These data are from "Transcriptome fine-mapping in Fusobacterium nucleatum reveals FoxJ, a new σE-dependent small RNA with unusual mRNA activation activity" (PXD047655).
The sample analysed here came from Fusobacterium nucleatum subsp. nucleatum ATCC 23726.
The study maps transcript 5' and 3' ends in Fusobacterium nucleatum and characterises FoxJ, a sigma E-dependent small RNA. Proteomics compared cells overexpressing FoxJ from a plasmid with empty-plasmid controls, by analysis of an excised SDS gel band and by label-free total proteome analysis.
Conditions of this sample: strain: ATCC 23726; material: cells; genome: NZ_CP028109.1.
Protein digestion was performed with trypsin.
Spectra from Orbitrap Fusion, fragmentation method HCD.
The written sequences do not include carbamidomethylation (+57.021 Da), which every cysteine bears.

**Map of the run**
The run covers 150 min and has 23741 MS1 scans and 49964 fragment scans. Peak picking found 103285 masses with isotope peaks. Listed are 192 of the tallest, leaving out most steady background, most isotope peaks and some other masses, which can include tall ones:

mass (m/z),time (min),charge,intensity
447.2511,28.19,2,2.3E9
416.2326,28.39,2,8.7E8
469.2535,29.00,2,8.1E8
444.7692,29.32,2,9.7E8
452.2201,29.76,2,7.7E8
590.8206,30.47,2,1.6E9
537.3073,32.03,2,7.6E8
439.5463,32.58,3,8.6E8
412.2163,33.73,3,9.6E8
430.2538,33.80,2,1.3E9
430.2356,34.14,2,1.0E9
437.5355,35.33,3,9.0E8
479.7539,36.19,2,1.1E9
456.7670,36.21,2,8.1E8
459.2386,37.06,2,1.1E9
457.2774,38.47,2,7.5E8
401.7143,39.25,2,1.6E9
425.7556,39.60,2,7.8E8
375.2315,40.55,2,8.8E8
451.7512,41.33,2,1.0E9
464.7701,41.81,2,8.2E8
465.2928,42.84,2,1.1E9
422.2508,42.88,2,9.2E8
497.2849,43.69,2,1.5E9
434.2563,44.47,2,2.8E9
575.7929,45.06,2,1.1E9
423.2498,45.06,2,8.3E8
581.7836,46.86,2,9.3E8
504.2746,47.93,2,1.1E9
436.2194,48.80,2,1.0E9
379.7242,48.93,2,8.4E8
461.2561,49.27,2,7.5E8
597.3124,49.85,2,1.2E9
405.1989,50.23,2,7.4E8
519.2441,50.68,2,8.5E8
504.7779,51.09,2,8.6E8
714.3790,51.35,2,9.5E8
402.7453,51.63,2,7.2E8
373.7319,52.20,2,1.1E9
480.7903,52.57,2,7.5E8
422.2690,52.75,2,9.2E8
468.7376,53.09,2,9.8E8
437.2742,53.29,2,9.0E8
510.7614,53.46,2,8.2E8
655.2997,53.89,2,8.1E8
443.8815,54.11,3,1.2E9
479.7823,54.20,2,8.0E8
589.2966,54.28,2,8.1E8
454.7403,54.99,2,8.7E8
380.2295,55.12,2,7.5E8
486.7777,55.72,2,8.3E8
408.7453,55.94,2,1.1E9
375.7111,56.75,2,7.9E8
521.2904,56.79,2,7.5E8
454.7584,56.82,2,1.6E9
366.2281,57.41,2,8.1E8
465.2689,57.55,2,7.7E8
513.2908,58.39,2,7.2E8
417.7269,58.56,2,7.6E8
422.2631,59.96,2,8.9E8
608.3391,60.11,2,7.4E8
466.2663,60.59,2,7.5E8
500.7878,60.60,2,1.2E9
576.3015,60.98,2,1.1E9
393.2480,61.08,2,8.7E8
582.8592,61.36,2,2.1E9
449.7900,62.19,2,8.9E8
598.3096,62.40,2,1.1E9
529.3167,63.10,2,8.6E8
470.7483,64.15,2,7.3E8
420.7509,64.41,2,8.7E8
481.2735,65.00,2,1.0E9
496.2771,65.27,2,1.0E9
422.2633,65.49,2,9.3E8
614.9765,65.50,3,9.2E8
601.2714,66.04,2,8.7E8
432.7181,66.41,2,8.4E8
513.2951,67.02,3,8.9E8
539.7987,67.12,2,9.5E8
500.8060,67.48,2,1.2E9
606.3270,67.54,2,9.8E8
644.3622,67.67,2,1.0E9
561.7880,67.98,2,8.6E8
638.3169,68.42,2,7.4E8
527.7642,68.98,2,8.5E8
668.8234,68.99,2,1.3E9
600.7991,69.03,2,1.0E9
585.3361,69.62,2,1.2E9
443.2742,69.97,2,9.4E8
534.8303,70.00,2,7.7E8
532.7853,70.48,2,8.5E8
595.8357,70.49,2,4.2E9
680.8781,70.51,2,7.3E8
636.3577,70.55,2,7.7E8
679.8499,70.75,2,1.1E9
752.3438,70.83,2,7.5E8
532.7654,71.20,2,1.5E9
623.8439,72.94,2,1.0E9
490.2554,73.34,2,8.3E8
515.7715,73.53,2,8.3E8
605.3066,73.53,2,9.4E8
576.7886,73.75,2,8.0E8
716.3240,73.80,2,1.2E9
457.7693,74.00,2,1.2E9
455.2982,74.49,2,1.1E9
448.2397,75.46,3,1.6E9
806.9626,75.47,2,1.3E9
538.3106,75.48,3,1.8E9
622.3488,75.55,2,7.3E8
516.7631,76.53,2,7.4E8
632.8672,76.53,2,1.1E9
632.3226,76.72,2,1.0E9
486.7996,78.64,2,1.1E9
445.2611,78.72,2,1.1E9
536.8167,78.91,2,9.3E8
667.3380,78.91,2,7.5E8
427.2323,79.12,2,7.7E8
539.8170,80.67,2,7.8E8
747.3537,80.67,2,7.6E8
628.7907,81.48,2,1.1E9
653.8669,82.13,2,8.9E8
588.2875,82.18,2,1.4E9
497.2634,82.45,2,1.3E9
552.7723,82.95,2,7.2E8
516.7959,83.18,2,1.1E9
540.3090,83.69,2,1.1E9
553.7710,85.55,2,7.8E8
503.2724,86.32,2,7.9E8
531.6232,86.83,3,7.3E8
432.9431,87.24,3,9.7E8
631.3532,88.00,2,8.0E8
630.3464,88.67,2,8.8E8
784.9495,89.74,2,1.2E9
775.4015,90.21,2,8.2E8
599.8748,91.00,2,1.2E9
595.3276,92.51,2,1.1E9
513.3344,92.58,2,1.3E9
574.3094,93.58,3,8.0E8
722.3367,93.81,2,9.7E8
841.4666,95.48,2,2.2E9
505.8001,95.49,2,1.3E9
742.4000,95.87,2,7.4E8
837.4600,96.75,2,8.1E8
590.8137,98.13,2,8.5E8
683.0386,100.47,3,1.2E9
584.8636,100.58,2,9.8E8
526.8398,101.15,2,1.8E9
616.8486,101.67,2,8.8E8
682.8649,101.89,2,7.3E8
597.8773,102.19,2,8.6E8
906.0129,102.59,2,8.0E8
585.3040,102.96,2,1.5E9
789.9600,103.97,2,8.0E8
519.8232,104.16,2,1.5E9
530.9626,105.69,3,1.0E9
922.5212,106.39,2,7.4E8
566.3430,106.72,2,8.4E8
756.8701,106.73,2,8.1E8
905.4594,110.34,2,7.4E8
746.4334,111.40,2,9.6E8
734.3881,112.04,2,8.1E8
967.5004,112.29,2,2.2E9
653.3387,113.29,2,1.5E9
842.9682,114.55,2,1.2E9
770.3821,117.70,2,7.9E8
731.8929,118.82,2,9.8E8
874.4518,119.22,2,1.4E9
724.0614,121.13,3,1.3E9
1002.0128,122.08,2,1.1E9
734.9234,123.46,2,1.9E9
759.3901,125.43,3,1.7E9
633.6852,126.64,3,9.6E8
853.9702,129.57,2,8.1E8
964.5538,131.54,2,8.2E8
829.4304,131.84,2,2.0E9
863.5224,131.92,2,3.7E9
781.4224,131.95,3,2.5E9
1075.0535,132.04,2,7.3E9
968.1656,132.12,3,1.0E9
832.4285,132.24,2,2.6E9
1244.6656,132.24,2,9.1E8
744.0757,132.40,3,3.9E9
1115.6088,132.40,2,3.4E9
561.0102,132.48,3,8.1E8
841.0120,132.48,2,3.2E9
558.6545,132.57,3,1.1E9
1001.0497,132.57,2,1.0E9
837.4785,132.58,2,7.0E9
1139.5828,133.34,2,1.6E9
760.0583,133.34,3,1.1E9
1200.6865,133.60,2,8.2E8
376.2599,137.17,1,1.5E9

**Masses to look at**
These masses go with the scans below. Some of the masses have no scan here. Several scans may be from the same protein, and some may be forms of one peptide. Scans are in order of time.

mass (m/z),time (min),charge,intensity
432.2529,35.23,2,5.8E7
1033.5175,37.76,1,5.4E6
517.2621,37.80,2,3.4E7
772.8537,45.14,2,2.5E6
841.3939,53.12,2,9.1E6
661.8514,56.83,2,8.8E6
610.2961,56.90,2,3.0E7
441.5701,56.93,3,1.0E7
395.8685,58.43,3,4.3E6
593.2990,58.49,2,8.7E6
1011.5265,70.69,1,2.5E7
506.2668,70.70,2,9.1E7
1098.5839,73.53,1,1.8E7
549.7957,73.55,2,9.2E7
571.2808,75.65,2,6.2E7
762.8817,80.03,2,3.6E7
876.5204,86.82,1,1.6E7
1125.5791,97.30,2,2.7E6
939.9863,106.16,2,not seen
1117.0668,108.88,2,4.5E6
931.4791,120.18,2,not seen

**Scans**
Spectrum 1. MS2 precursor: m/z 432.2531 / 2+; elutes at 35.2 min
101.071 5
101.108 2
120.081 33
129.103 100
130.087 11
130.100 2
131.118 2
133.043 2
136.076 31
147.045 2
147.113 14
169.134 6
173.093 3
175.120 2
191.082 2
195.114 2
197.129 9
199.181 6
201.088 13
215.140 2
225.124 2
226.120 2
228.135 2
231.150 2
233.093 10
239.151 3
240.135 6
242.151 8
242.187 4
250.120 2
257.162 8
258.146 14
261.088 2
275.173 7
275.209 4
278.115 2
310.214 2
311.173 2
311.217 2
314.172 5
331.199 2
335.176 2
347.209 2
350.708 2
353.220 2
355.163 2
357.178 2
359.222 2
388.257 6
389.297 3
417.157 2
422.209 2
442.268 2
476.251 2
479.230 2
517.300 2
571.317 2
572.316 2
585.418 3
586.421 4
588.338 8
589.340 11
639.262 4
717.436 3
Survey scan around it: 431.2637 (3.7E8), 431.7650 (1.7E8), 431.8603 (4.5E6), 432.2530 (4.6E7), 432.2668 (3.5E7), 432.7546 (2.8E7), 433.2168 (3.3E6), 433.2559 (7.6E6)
Candidate: FKAEIQK
Reliability: firm
From: Organic solvent tolerance protein OstA (HMPREF0397_0253, D5RAL8)
Annotation:
147.113 y1 +K
275.173 y2 +Q
388.257 y3 +I
517.300 y4 +E
588.338 y5 +A
347.209 b3 +FKA
476.251 b4 +E
589.340 b5 +I
129.103 y1-H2O
130.087 y1-NH3
257.162 y2-H2O
258.146 y2-NH3
572.316 b5-NH3
314.172 internal AEI
442.268 internal KAEI
101.071 Q immonium
101.108 K immonium
120.081 F immonium

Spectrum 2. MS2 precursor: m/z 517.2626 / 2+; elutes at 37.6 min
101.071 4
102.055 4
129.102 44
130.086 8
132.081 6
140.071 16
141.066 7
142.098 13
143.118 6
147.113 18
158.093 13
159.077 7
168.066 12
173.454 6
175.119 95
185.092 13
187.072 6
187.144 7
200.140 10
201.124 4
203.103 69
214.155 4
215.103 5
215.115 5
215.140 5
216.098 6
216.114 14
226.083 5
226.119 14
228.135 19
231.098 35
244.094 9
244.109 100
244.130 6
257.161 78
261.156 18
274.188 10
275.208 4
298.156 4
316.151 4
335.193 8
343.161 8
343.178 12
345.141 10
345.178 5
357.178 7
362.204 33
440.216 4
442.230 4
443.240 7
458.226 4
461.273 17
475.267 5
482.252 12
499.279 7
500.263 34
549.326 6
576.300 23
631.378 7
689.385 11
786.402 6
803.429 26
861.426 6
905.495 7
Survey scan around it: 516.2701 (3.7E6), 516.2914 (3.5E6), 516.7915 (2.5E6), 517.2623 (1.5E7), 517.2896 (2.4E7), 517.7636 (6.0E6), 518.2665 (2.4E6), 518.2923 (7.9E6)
Candidate: TENLDVTNK
Reliability: firm
From: Organic solvent tolerance protein OstA (HMPREF0397_0253, D5RAL8)
Annotation:
147.113 y1 +K
261.156 y2 +N
362.204 y3 +T
461.273 y4 +V
576.300 y5 +D
689.385 y6 +L
803.429 y7 +N
231.098 b2 +TE
345.141 b3 +N
458.226 b4 +L
129.102 y1-H2O
130.086 y1-NH3
244.130 y2-NH3
345.178 y3-NH3
786.402 y7-NH3
440.216 b4-H2O
203.103 a2
316.151 internal DVT
343.161 internal NLD
357.178 internal ENL
442.230 internal NLDV
102.055 E immonium

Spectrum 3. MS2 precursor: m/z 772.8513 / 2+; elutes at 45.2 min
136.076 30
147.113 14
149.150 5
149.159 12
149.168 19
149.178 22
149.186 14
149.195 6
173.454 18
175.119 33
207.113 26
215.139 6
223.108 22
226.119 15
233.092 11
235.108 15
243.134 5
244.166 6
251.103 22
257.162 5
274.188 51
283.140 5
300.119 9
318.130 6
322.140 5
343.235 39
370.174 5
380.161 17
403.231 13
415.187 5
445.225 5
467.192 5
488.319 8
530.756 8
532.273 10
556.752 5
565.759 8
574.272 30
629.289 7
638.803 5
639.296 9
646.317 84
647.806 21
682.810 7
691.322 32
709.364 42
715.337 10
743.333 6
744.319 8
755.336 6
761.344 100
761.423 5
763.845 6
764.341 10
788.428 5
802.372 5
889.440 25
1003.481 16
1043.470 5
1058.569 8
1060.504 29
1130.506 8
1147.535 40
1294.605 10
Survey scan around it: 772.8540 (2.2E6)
Candidate: YSFSGNKN[+0.9840]NEEVR
Reliability: firm
From: Organic solvent tolerance protein OstA (HMPREF0397_0253, D5RAL8)
Annotation:
175.119 y1 +R
274.188 y2 +V
403.231 y3 +E
532.273 y4 +E
646.317 y5 +N
761.344 y6 +N[+0.9840]
889.440 y7 +K
445.225 y7^2
1003.481 y8 +N
1060.504 y9 +G
530.756 y9^2
1147.535 y10 +S
574.272 y10^2
1294.605 y11 +F
647.806 y11^2
691.322 y12^2 +S
251.103 b2 +YS
257.162 y2-NH3
629.289 y5-NH3
743.333 y6-H2O
744.319 y6-NH3
1043.470 y9-NH3
1130.506 y10-NH3
565.759 y10-NH3^2
638.803 y11-H2O^2
639.296 y11-NH3^2
682.810 y12-NH3^2
233.092 b2-H2O
380.161 b3-H2O
467.192 b4-H2O
223.108 a2
370.174 a3
763.845 p-H2O^2
764.341 p-NH3^2
207.113 internal SF-CO
235.108 internal SF
322.140 internal SFS
136.076 Y immonium

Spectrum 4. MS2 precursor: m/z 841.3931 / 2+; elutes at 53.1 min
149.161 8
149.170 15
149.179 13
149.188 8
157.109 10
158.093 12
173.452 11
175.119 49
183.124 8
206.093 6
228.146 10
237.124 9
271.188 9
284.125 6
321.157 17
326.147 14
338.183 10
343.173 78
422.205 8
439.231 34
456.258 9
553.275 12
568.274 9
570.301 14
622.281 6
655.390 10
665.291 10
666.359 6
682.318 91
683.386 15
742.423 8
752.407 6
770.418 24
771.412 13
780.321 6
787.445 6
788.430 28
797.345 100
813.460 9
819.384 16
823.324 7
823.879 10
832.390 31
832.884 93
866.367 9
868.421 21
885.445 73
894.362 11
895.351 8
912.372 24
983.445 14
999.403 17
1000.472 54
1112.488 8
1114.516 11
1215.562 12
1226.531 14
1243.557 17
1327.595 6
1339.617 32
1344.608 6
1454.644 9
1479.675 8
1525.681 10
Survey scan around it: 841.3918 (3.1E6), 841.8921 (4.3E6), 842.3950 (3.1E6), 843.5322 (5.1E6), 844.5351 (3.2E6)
Candidate: RADLNLSN[+0.9840]DNETYR
Reliability: firm
From: Organic solvent tolerance protein OstA (HMPREF0397_0253, D5RAL8)
Annotation:
175.119 y1 +R
338.183 y2 +Y
439.231 y3 +T
568.274 y4 +E
682.318 y5 +N
797.345 y6 +D
912.372 y7 +N[+0.9840]
999.403 y8 +S
1112.488 y9 +L
1226.531 y10 +N
1339.617 y11 +L
1454.644 y12 +D
1525.681 y13 +A
228.146 b2 +RA
343.173 b3 +D
456.258 b4 +L
570.301 b5 +N
683.386 b6 +L
770.418 b7 +S
885.445 b8 +N[+0.9840]
1000.472 b9 +D
1114.516 b10 +N
1243.557 b11 +E
622.281 b11^2
1344.608 b12 +T
157.109 y1-H2O
158.093 y1-NH3
321.157 y2-NH3
422.205 y3-NH3
665.291 y5-NH3
780.321 y6-NH3
894.362 y7-H2O
895.351 y7-NH3
326.147 b3-NH3
553.275 b5-NH3
666.359 b6-NH3
752.407 b7-H2O
868.421 b8-NH3
983.445 b9-NH3
655.390 a6
742.423 a7
1215.562 a11
832.390 p-H2O^2
832.884 p-NH3^2

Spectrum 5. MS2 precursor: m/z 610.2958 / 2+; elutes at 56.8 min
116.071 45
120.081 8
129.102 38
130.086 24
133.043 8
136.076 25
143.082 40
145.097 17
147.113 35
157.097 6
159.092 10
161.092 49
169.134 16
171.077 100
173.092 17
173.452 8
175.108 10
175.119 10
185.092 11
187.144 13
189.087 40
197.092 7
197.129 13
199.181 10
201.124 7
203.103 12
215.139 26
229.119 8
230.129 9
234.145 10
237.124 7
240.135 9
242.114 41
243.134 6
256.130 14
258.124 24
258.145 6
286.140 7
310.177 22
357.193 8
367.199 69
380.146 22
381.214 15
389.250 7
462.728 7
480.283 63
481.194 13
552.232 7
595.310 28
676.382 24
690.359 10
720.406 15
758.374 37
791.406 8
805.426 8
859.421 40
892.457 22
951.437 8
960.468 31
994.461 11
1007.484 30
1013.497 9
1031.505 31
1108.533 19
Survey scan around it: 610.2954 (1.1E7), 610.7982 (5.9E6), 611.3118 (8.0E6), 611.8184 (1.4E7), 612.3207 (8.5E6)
Candidate: STATTYDIGYK
Reliability: firm
From: Organic solvent tolerance protein OstA (HMPREF0397_0253, D5RAL8)
Annotation:
147.113 y1 +K
310.177 y2 +Y
367.199 y3 +G
480.283 y4 +I
595.310 y5 +D
758.374 y6 +Y
859.421 y7 +T
960.468 y8 +T
1031.505 y9 +A
189.087 b2 +ST
129.102 y1-H2O
130.086 y1-NH3
1013.497 y9-H2O
171.077 b2-H2O
242.114 b3-H2O
161.092 a2
145.097 internal TA-CO
173.092 internal TA
175.108 internal TT-CO
185.092 internal TT-H2O
201.124 internal DI-CO
203.103 internal TT
229.119 internal DI
286.140 internal DIG
380.146 internal TYD
481.194 internal TTYD
136.076 Y immonium

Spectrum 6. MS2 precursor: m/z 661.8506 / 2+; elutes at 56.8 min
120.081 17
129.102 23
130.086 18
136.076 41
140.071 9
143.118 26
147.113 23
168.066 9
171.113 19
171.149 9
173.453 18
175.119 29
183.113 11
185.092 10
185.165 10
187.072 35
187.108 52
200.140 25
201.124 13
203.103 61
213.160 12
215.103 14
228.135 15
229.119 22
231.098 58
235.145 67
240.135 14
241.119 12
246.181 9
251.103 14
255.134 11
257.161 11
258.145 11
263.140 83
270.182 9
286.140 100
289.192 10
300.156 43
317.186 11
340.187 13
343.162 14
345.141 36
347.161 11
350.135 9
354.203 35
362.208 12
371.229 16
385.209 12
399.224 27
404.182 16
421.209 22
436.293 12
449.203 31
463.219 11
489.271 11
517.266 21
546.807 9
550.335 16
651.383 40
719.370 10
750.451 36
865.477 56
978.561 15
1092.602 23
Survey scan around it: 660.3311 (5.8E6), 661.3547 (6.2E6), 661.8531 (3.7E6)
Compared with scan 2, this peptide measures about 289.18 Da heavier. Shared peaks include scan 2's b2, b3 and y1. Moved by the same mass: that scan's y2 to 550.335 (y4 here), y3 to 651.383 (y5 here), y4 to 750.451 (y6 here), y5 to 865.477 (y7 here), y6 to 978.561 (y8 here).
Candidate: TENLDVTNK[+14.0157]FK
Reliability: good
From: Organic solvent tolerance protein OstA (HMPREF0397_0253, D5RAL8)
Annotation:
147.113 y1 +K
436.293 y3 +K[+14.0157]F
550.335 y4 +N
651.383 y5 +T
750.451 y6 +V
865.477 y7 +D
978.561 y8 +L
1092.602 y9 +N
546.807 y9^2
231.098 b2 +TE
345.141 b3 +N
129.102 y1-H2O
130.086 y1-NH3
317.186 y5-H2O^2
203.103 a2
343.162 internal NLD
120.081 F immonium

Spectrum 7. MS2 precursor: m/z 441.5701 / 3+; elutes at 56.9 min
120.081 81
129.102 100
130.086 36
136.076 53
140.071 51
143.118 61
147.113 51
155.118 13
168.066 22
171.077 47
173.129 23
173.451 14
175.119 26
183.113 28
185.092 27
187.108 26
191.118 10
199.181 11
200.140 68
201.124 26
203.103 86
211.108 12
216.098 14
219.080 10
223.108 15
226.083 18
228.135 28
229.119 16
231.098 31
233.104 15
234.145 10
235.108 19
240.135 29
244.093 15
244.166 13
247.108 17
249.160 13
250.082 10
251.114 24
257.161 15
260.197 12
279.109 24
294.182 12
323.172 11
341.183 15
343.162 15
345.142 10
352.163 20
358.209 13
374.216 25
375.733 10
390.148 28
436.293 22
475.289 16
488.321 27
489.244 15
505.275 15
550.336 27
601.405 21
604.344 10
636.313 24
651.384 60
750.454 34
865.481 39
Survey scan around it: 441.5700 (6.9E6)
Same neutral mass as scan 6, in a different charge state and at about the same time. The peaks in common include scan 6's b2, b3, y1, y3, y4, y5, y6 and y7.
Candidate: TENLDVTNK[+14.0157]FK
Reliability: good
From: Organic solvent tolerance protein OstA (HMPREF0397_0253, D5RAL8)
Annotation:
147.113 y1 +K
294.182 y2 +F
436.293 y3 +K[+14.0157]
550.336 y4 +N
651.384 y5 +T
750.454 y6 +V
375.733 y6^2
865.481 y7 +D
231.098 b2 +TE
345.142 b3 +N
129.102 y1-H2O
130.086 y1-NH3
203.103 a2
343.162 internal NLD
358.209 internal TNK[+14.0157]
505.275 internal TNK[+14.0157]F
120.081 F immonium

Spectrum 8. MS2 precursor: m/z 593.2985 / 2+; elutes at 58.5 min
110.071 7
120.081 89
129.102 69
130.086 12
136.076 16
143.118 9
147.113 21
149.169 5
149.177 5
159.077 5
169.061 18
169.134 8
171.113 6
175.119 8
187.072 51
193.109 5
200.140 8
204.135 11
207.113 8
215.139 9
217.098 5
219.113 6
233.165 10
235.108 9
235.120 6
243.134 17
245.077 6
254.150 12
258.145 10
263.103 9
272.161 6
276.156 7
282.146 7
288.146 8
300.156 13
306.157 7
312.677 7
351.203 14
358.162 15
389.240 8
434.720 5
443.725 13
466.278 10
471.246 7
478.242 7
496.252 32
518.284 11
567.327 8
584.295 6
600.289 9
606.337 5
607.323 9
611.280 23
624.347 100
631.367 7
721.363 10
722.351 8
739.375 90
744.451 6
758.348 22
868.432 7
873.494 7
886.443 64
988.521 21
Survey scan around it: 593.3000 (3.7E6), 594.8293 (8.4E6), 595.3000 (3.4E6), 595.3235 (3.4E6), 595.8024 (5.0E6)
Candidate: EGLFDGTYRK
Reliability: firm
From: Organic solvent tolerance protein OstA (HMPREF0397_0253, D5RAL8)
Annotation:
147.113 y1 +K
466.278 y3 +YR
567.327 y4 +T
624.347 y5 +G
312.677 y5^2
739.375 y6 +D
886.443 y7 +F
443.725 y7^2
187.072 b2 +EG
300.156 b3 +L
129.102 y1-H2O
130.086 y1-NH3
606.337 y5-H2O
607.323 y5-NH3
721.363 y6-H2O
722.351 y6-NH3
868.432 y7-H2O
434.720 y7-H2O^2
169.061 b2-H2O
282.146 b3-H2O
159.077 a2
272.161 a3
584.295 p-H2O^2
143.118 internal GL-CO
171.113 internal GL
235.108 internal FD-CO
263.103 internal FD
478.242 internal GTYR
120.081 F immonium
136.076 Y immonium

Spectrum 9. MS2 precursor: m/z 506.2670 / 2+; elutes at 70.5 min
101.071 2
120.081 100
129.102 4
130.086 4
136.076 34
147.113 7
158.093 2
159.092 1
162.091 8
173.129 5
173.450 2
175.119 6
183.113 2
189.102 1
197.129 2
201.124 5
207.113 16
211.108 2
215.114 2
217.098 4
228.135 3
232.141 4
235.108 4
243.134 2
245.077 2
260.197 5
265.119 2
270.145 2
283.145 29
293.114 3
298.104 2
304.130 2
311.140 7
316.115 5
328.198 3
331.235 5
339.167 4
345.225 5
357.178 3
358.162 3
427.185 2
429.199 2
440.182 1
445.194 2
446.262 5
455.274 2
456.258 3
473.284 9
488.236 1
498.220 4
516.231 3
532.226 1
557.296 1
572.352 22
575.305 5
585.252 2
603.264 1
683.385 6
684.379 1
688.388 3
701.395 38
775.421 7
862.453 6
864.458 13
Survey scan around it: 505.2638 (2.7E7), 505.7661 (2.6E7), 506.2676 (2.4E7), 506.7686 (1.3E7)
Candidate: FYEVQLGR
Reliability: firm
From: Organic solvent tolerance protein OstA (HMPREF0397_0253, D5RAL8)
Annotation:
175.119 y1 +R
232.141 y2 +G
345.225 y3 +L
473.284 y4 +Q
572.352 y5 +V
701.395 y6 +E
864.458 y7 +Y
311.140 b2 +FY
440.182 b3 +E
158.093 y1-NH3
215.114 y2-NH3
328.198 y3-NH3
455.274 y4-H2O
456.258 y4-NH3
683.385 y6-H2O
283.145 a2
228.135 internal VQ
265.119 internal YE-CO
293.114 internal YE
339.167 internal EVQ-H2O
357.178 internal EVQ
101.071 Q immonium
120.081 F immonium
136.076 Y immonium
Probably co-isolated: FSSLEDAIK [z=2] - y1 147.113, b2 235.108, y2 260.197, y3 331.235, y4 446.262, y5 575.305, y6 688.388, y7 775.421, y8 862.453

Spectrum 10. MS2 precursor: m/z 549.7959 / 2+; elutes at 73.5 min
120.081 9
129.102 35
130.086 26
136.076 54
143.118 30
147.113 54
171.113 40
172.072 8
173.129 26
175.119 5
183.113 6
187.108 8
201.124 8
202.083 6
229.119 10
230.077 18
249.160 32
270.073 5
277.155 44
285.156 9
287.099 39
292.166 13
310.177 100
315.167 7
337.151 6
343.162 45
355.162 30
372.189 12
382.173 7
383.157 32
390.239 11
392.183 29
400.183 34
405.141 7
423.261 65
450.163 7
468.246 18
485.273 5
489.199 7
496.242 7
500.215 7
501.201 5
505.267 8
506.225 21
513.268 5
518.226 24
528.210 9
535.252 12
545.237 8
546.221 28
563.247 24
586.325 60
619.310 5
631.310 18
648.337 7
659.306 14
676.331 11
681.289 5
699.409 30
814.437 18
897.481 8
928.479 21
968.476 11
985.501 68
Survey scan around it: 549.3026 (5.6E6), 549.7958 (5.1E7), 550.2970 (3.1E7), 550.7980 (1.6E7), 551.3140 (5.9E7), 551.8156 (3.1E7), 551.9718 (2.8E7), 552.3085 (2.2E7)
Candidate: LGNDLYLYK
Reliability: firm
From: Organic solvent tolerance protein OstA (HMPREF0397_0253, D5RAL8)
Annotation:
147.113 y1 +K
310.177 y2 +Y
423.261 y3 +L
586.325 y4 +Y
699.409 y5 +L
814.437 y6 +D
928.479 y7 +N
985.501 y8 +G
171.113 b2 +LG
285.156 b3 +N
400.183 b4 +D
513.268 b5 +L
676.331 b6 +Y
129.102 y1-H2O
130.086 y1-NH3
292.166 y2-H2O
968.476 y8-NH3
382.173 b4-H2O
383.157 b4-NH3
496.242 b5-NH3
659.306 b6-NH3
143.118 a2
372.189 a4
485.273 a5
648.337 a6
172.072 internal GN
201.124 internal DL-CO
202.083 internal ND-CO
229.119 internal DL
230.077 internal ND
249.160 internal LY-CO
277.155 internal LY
287.099 internal GND
343.162 internal NDL
390.239 internal LYL
392.183 internal DLY
505.267 internal DLYL
506.225 internal NDLY
136.076 Y immonium

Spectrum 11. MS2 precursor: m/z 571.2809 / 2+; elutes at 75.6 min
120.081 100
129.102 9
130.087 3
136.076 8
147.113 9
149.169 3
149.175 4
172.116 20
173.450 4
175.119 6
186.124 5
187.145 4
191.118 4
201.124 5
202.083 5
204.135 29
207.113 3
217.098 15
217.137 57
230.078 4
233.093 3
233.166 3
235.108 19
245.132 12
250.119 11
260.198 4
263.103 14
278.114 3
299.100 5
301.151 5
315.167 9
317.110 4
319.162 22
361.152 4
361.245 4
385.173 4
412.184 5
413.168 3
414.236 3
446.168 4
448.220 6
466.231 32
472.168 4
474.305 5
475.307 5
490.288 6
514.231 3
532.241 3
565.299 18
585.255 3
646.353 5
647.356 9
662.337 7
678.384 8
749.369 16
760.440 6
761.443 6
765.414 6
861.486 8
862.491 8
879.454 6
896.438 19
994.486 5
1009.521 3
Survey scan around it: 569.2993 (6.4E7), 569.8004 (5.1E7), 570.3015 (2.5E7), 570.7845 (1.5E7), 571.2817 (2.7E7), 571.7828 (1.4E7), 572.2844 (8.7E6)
Candidate: FDNSLVFDGK
Reliability: firm
From: Organic solvent tolerance protein OstA (HMPREF0397_0253, D5RAL8)
Annotation:
147.113 y1 +K
204.135 y2 +G
319.162 y3 +D
466.231 y4 +F
565.299 y5 +V
678.384 y6 +L
765.414 y7 +S
879.454 y8 +N
994.486 y9 +D
263.103 b2 +FD
129.102 y1-H2O
130.087 y1-NH3
186.124 y2-H2O
301.151 y3-H2O
448.220 y4-H2O
446.168 b4-H2O
235.108 a2
201.124 internal SL
202.083 internal NS
230.078 internal DN
299.100 internal DNS-H2O
315.167 internal NSL
317.110 internal DNS
414.236 internal NSLV
120.081 F immonium
Probably co-isolated: MLFSGDETLK [z=2] - b2 245.132, y2 260.198, y3 361.245, y4 490.288, y6 662.337, y7 749.369, y8 896.438, y9 1009.521

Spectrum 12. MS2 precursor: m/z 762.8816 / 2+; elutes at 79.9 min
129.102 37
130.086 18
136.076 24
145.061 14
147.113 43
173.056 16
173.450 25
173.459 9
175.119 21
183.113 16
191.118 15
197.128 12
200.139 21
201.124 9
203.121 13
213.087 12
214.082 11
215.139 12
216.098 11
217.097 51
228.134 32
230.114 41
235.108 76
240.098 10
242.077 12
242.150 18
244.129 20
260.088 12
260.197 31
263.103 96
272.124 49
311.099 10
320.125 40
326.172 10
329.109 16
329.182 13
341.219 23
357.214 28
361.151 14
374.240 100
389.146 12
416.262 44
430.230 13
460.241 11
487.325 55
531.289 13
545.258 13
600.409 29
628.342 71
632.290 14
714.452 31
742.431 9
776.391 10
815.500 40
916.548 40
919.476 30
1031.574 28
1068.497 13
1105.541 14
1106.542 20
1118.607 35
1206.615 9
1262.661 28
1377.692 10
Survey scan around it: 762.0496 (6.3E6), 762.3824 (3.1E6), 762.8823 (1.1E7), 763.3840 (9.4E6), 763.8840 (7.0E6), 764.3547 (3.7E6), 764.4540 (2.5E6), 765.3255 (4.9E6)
Candidate: FDGSSDTTNLINLK
Reliability: firm
From: Organic solvent tolerance protein OstA (HMPREF0397_0253, D5RAL8)
Annotation:
147.113 y1 +K
260.197 y2 +L
374.240 y3 +N
487.325 y4 +I
600.409 y5 +L
714.452 y6 +N
815.500 y7 +T
916.548 y8 +T
1031.574 y9 +D
1118.607 y10 +S
1262.661 y12 +GS
1377.692 y13 +D
263.103 b2 +FD
320.125 b3 +G
129.102 y1-H2O
130.086 y1-NH3
357.214 y3-NH3
389.146 b4-H2O
235.108 a2
145.061 internal GS
173.056 internal DG
200.139 internal NL-CO
216.098 internal TN
228.134 internal NL
242.077 internal DGS-H2O
260.088 internal DGS
329.182 internal TNL
341.219 internal NLI
430.230 internal TTNL

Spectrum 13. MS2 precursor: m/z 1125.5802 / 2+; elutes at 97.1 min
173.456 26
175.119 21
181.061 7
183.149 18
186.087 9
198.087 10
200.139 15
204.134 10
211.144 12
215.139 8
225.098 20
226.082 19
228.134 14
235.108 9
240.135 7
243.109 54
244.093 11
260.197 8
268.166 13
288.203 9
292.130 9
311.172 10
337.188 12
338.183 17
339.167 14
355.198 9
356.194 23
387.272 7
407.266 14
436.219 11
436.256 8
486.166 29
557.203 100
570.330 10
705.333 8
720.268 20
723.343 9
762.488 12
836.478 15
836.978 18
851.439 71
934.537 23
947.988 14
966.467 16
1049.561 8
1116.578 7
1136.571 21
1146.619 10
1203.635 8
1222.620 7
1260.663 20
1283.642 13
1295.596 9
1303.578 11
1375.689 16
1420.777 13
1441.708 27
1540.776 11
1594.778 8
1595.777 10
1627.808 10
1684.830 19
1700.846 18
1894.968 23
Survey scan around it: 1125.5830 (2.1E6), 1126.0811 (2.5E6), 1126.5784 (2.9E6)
Candidate: QNLPLGSVGTFGIDGTFRQDK
Reliability: firm
From: Organic solvent tolerance protein OstA (HMPREF0397_0253, D5RAL8)
Annotation:
851.439 y7
966.467 y8 +D
1136.571 y10 +GI
1283.642 y11 +F
1441.708 y13 +GT
1540.776 y14 +V
1627.808 y15 +S
1684.830 y16 +G
1894.968 y18 +PL
947.988 y18^2
243.109 b2 +QN
356.194 b3 +L
225.098 b2-H2O
226.082 b2-NH3
338.183 b3-H2O
339.167 b3-NH3
436.219 b4-NH3
1116.578 p-H2O^2
268.166 internal PLG
355.198 internal PLGS

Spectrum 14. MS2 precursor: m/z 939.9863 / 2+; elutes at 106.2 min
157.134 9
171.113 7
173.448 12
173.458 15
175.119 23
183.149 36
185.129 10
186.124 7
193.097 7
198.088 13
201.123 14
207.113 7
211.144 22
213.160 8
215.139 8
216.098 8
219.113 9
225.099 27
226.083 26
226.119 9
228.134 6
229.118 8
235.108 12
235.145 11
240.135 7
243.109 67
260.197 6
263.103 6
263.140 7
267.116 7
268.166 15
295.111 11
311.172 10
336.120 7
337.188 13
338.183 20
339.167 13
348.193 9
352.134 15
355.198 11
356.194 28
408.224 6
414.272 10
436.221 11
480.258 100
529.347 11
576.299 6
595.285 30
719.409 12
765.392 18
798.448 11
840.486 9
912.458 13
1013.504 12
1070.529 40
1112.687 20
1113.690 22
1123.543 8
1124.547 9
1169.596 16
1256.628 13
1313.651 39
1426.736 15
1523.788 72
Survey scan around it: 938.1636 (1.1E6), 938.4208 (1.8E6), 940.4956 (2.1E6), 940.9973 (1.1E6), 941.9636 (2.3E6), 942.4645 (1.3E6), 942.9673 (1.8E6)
Compared with scan 13, this peptide measures about 371.19 Da lighter. The peaks in common include scan 13's b2 and b3. Shifted by that mass: that scan's y7 to 480.258 (y4 here), y8 to 595.285 (y5 here), y10 to 765.392 (y7 here), y11 to 912.458 (y8 here), y13 to 1070.529 (y10 here).
Candidate: QNLPLGSVGTFGIDGTFR
Reliability: firm
From: Organic solvent tolerance protein OstA (HMPREF0397_0253, D5RAL8)
Annotation:
175.119 y1 +R
480.258 y4 +GTF
595.285 y5 +D
765.392 y7 +GI
912.458 y8 +F
1013.504 y9 +T
1070.529 y10 +G
1169.596 y11 +V
1256.628 y12 +S
1313.651 y13 +G
1426.736 y14 +L
1523.788 y15 +P
243.109 b2 +QN
356.194 b3 +L
576.299 y11-H2O^2
225.099 b2-H2O
226.083 b2-NH3
338.183 b3-H2O
339.167 b3-NH3
436.221 b4-NH3
171.113 internal LG
183.149 internal LP-CO
201.123 internal ID-CO
211.144 internal LP
228.134 internal NL
229.118 internal ID
268.166 internal PLG
355.198 internal PLGS

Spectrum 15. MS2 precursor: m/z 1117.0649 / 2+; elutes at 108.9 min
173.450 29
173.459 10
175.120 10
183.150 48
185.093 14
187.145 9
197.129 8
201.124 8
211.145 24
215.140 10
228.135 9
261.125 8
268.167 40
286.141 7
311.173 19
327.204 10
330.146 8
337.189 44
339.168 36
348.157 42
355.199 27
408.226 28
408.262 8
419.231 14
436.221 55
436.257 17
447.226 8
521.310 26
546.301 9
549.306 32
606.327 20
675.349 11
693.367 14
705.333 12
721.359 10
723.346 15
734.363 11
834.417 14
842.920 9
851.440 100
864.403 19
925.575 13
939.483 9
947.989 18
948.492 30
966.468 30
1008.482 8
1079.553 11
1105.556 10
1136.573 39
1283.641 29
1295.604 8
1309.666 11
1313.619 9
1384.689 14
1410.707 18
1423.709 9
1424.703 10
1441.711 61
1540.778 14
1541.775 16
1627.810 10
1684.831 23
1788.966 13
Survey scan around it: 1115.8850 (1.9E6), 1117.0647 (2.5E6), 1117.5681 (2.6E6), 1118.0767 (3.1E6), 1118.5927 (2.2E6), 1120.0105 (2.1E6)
Against scan 13, this peptide measures about 17.03 Da lighter. The peaks in common include scan 13's y7, y8, y10, y11, y13, y15, y16 and y18^2. Moved by the same mass: scan 13's b3 to 339.168.
Candidate: [-17.0265]-QNLPLGSVGTFGIDGTFRQDK
Reliability: firm
From: Organic solvent tolerance protein OstA (HMPREF0397_0253, D5RAL8)
Annotation:
546.301 y4
851.440 y7 +GTF
966.468 y8 +D
1079.553 y9 +I
1136.573 y10 +G
1283.641 y11 +F
1384.689 y12 +T
1441.711 y13 +G
721.359 y13^2
1627.810 y15 +SV
1684.831 y16 +G
842.920 y16^2
947.989 y18^2 +PL
339.168 b3 +[-17.0265]-QNL
436.221 b4 +P
549.306 b5 +L
606.327 b6 +G
1540.778 b16
834.417 y7-NH3
1423.709 y13-H2O
939.483 y18-NH3^2
675.349 b7-H2O
311.173 a3
408.226 a4
521.310 a5
183.150 internal LP-CO
211.145 internal LP
228.135 internal NL
268.167 internal PLG
286.141 internal GID
355.199 internal PLGS
419.231 internal TFGI
948.492 y18^2 isotope
1424.703 y13-H2O isotope
1541.775 b16 isotope

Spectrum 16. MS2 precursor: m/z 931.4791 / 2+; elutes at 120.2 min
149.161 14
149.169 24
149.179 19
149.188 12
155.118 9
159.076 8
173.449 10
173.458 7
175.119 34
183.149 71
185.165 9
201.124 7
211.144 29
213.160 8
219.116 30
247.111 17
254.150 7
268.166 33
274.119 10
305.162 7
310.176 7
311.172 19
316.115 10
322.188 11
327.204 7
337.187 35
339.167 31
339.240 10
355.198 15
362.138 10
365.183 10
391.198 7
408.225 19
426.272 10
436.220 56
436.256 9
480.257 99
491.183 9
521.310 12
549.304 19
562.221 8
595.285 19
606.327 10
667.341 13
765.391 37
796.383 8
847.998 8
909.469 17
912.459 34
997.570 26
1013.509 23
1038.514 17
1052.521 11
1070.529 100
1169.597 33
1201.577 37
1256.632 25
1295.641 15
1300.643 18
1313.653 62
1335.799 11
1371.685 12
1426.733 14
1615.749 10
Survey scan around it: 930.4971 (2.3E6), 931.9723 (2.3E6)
Relative to scan 14, the neutral mass is about 17.01 Da lighter. Shared peaks include that scan's y7, y8, y9, y10, y11, y12, y13 and y14.
Candidate: [-17.0265]-QNLPLGSVGTFGIDGTFR
Reliability: firm
From: Organic solvent tolerance protein OstA (HMPREF0397_0253, D5RAL8)
Annotation:
175.119 y1 +R
322.188 y2 +F
480.257 y4 +GT
595.285 y5 +D
765.391 y7 +GI
912.459 y8 +F
1013.509 y9 +T
1070.529 y10 +G
1169.597 y11 +V
1256.632 y12 +S
1313.653 y13 +G
1426.733 y14 +L
339.167 b3 +[-17.0265]-QNL
436.220 b4 +P
549.304 b5 +L
606.327 b6 +G
305.162 y2-NH3
1052.521 y10-H2O
1295.641 y13-H2O
311.172 a3
408.225 a4
521.310 a5
159.076 internal GT
183.149 internal LP-CO
211.144 internal LP
268.166 internal PLG
355.198 internal PLGS

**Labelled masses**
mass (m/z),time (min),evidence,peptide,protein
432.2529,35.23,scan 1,FKAEIQK,Organic solvent tolerance protein OstA (D5RAL8)
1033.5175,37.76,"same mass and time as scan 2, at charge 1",TENLDVTNK,Organic solvent tolerance protein OstA (D5RAL8)
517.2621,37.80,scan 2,TENLDVTNK,Organic solvent tolerance protein OstA (D5RAL8)
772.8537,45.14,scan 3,YSFSGNKN[+0.9840]NEEVR,Organic solvent tolerance protein OstA (D5RAL8)
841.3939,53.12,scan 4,RADLNLSN[+0.9840]DNETYR,Organic solvent tolerance protein OstA (D5RAL8)
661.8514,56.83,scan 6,TENLDVTNK[+14.0157]FK,Organic solvent tolerance protein OstA (D5RAL8)
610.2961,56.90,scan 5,STATTYDIGYK,Organic solvent tolerance protein OstA (D5RAL8)
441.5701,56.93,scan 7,TENLDVTNK[+14.0157]FK,Organic solvent tolerance protein OstA (D5RAL8)
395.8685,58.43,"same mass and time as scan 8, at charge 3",EGLFDGTYRK,Organic solvent tolerance protein OstA (D5RAL8)
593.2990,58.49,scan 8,EGLFDGTYRK,Organic solvent tolerance protein OstA (D5RAL8)
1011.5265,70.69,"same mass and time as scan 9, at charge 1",FYEVQLGR,Organic solvent tolerance protein OstA (D5RAL8)
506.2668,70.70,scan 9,FYEVQLGR,Organic solvent tolerance protein OstA (D5RAL8)
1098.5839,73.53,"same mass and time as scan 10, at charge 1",LGNDLYLYK,Organic solvent tolerance protein OstA (D5RAL8)
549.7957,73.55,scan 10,LGNDLYLYK,Organic solvent tolerance protein OstA (D5RAL8)
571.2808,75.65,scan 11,FDNSLVFDGK,Organic solvent tolerance protein OstA (D5RAL8)
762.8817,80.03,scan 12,FDGSSDTTNLINLK,Organic solvent tolerance protein OstA (D5RAL8)
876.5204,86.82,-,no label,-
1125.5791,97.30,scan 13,QNLPLGSVGTFGIDGTFRQDK,Organic solvent tolerance protein OstA (D5RAL8)
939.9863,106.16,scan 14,QNLPLGSVGTFGIDGTFR,Organic solvent tolerance protein OstA (D5RAL8)
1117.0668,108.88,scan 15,[-17.0265]-QNLPLGSVGTFGIDGTFRQDK,Organic solvent tolerance protein OstA (D5RAL8)
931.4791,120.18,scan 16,[-17.0265]-QNLPLGSVGTFGIDGTFR,Organic solvent tolerance protein OstA (D5RAL8)

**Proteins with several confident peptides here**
- Scans 1, 2, 3, 4, 5, 6, 7, 8, 9, 10, 11, 12, 13, 14, 15 and 16: 13 peptides of Organic solvent tolerance protein OstA (HMPREF0397_0253, D5RAL8). These scans cover residues 585-598, 612-621, 628-708 and 718-738 of its 1168 residues.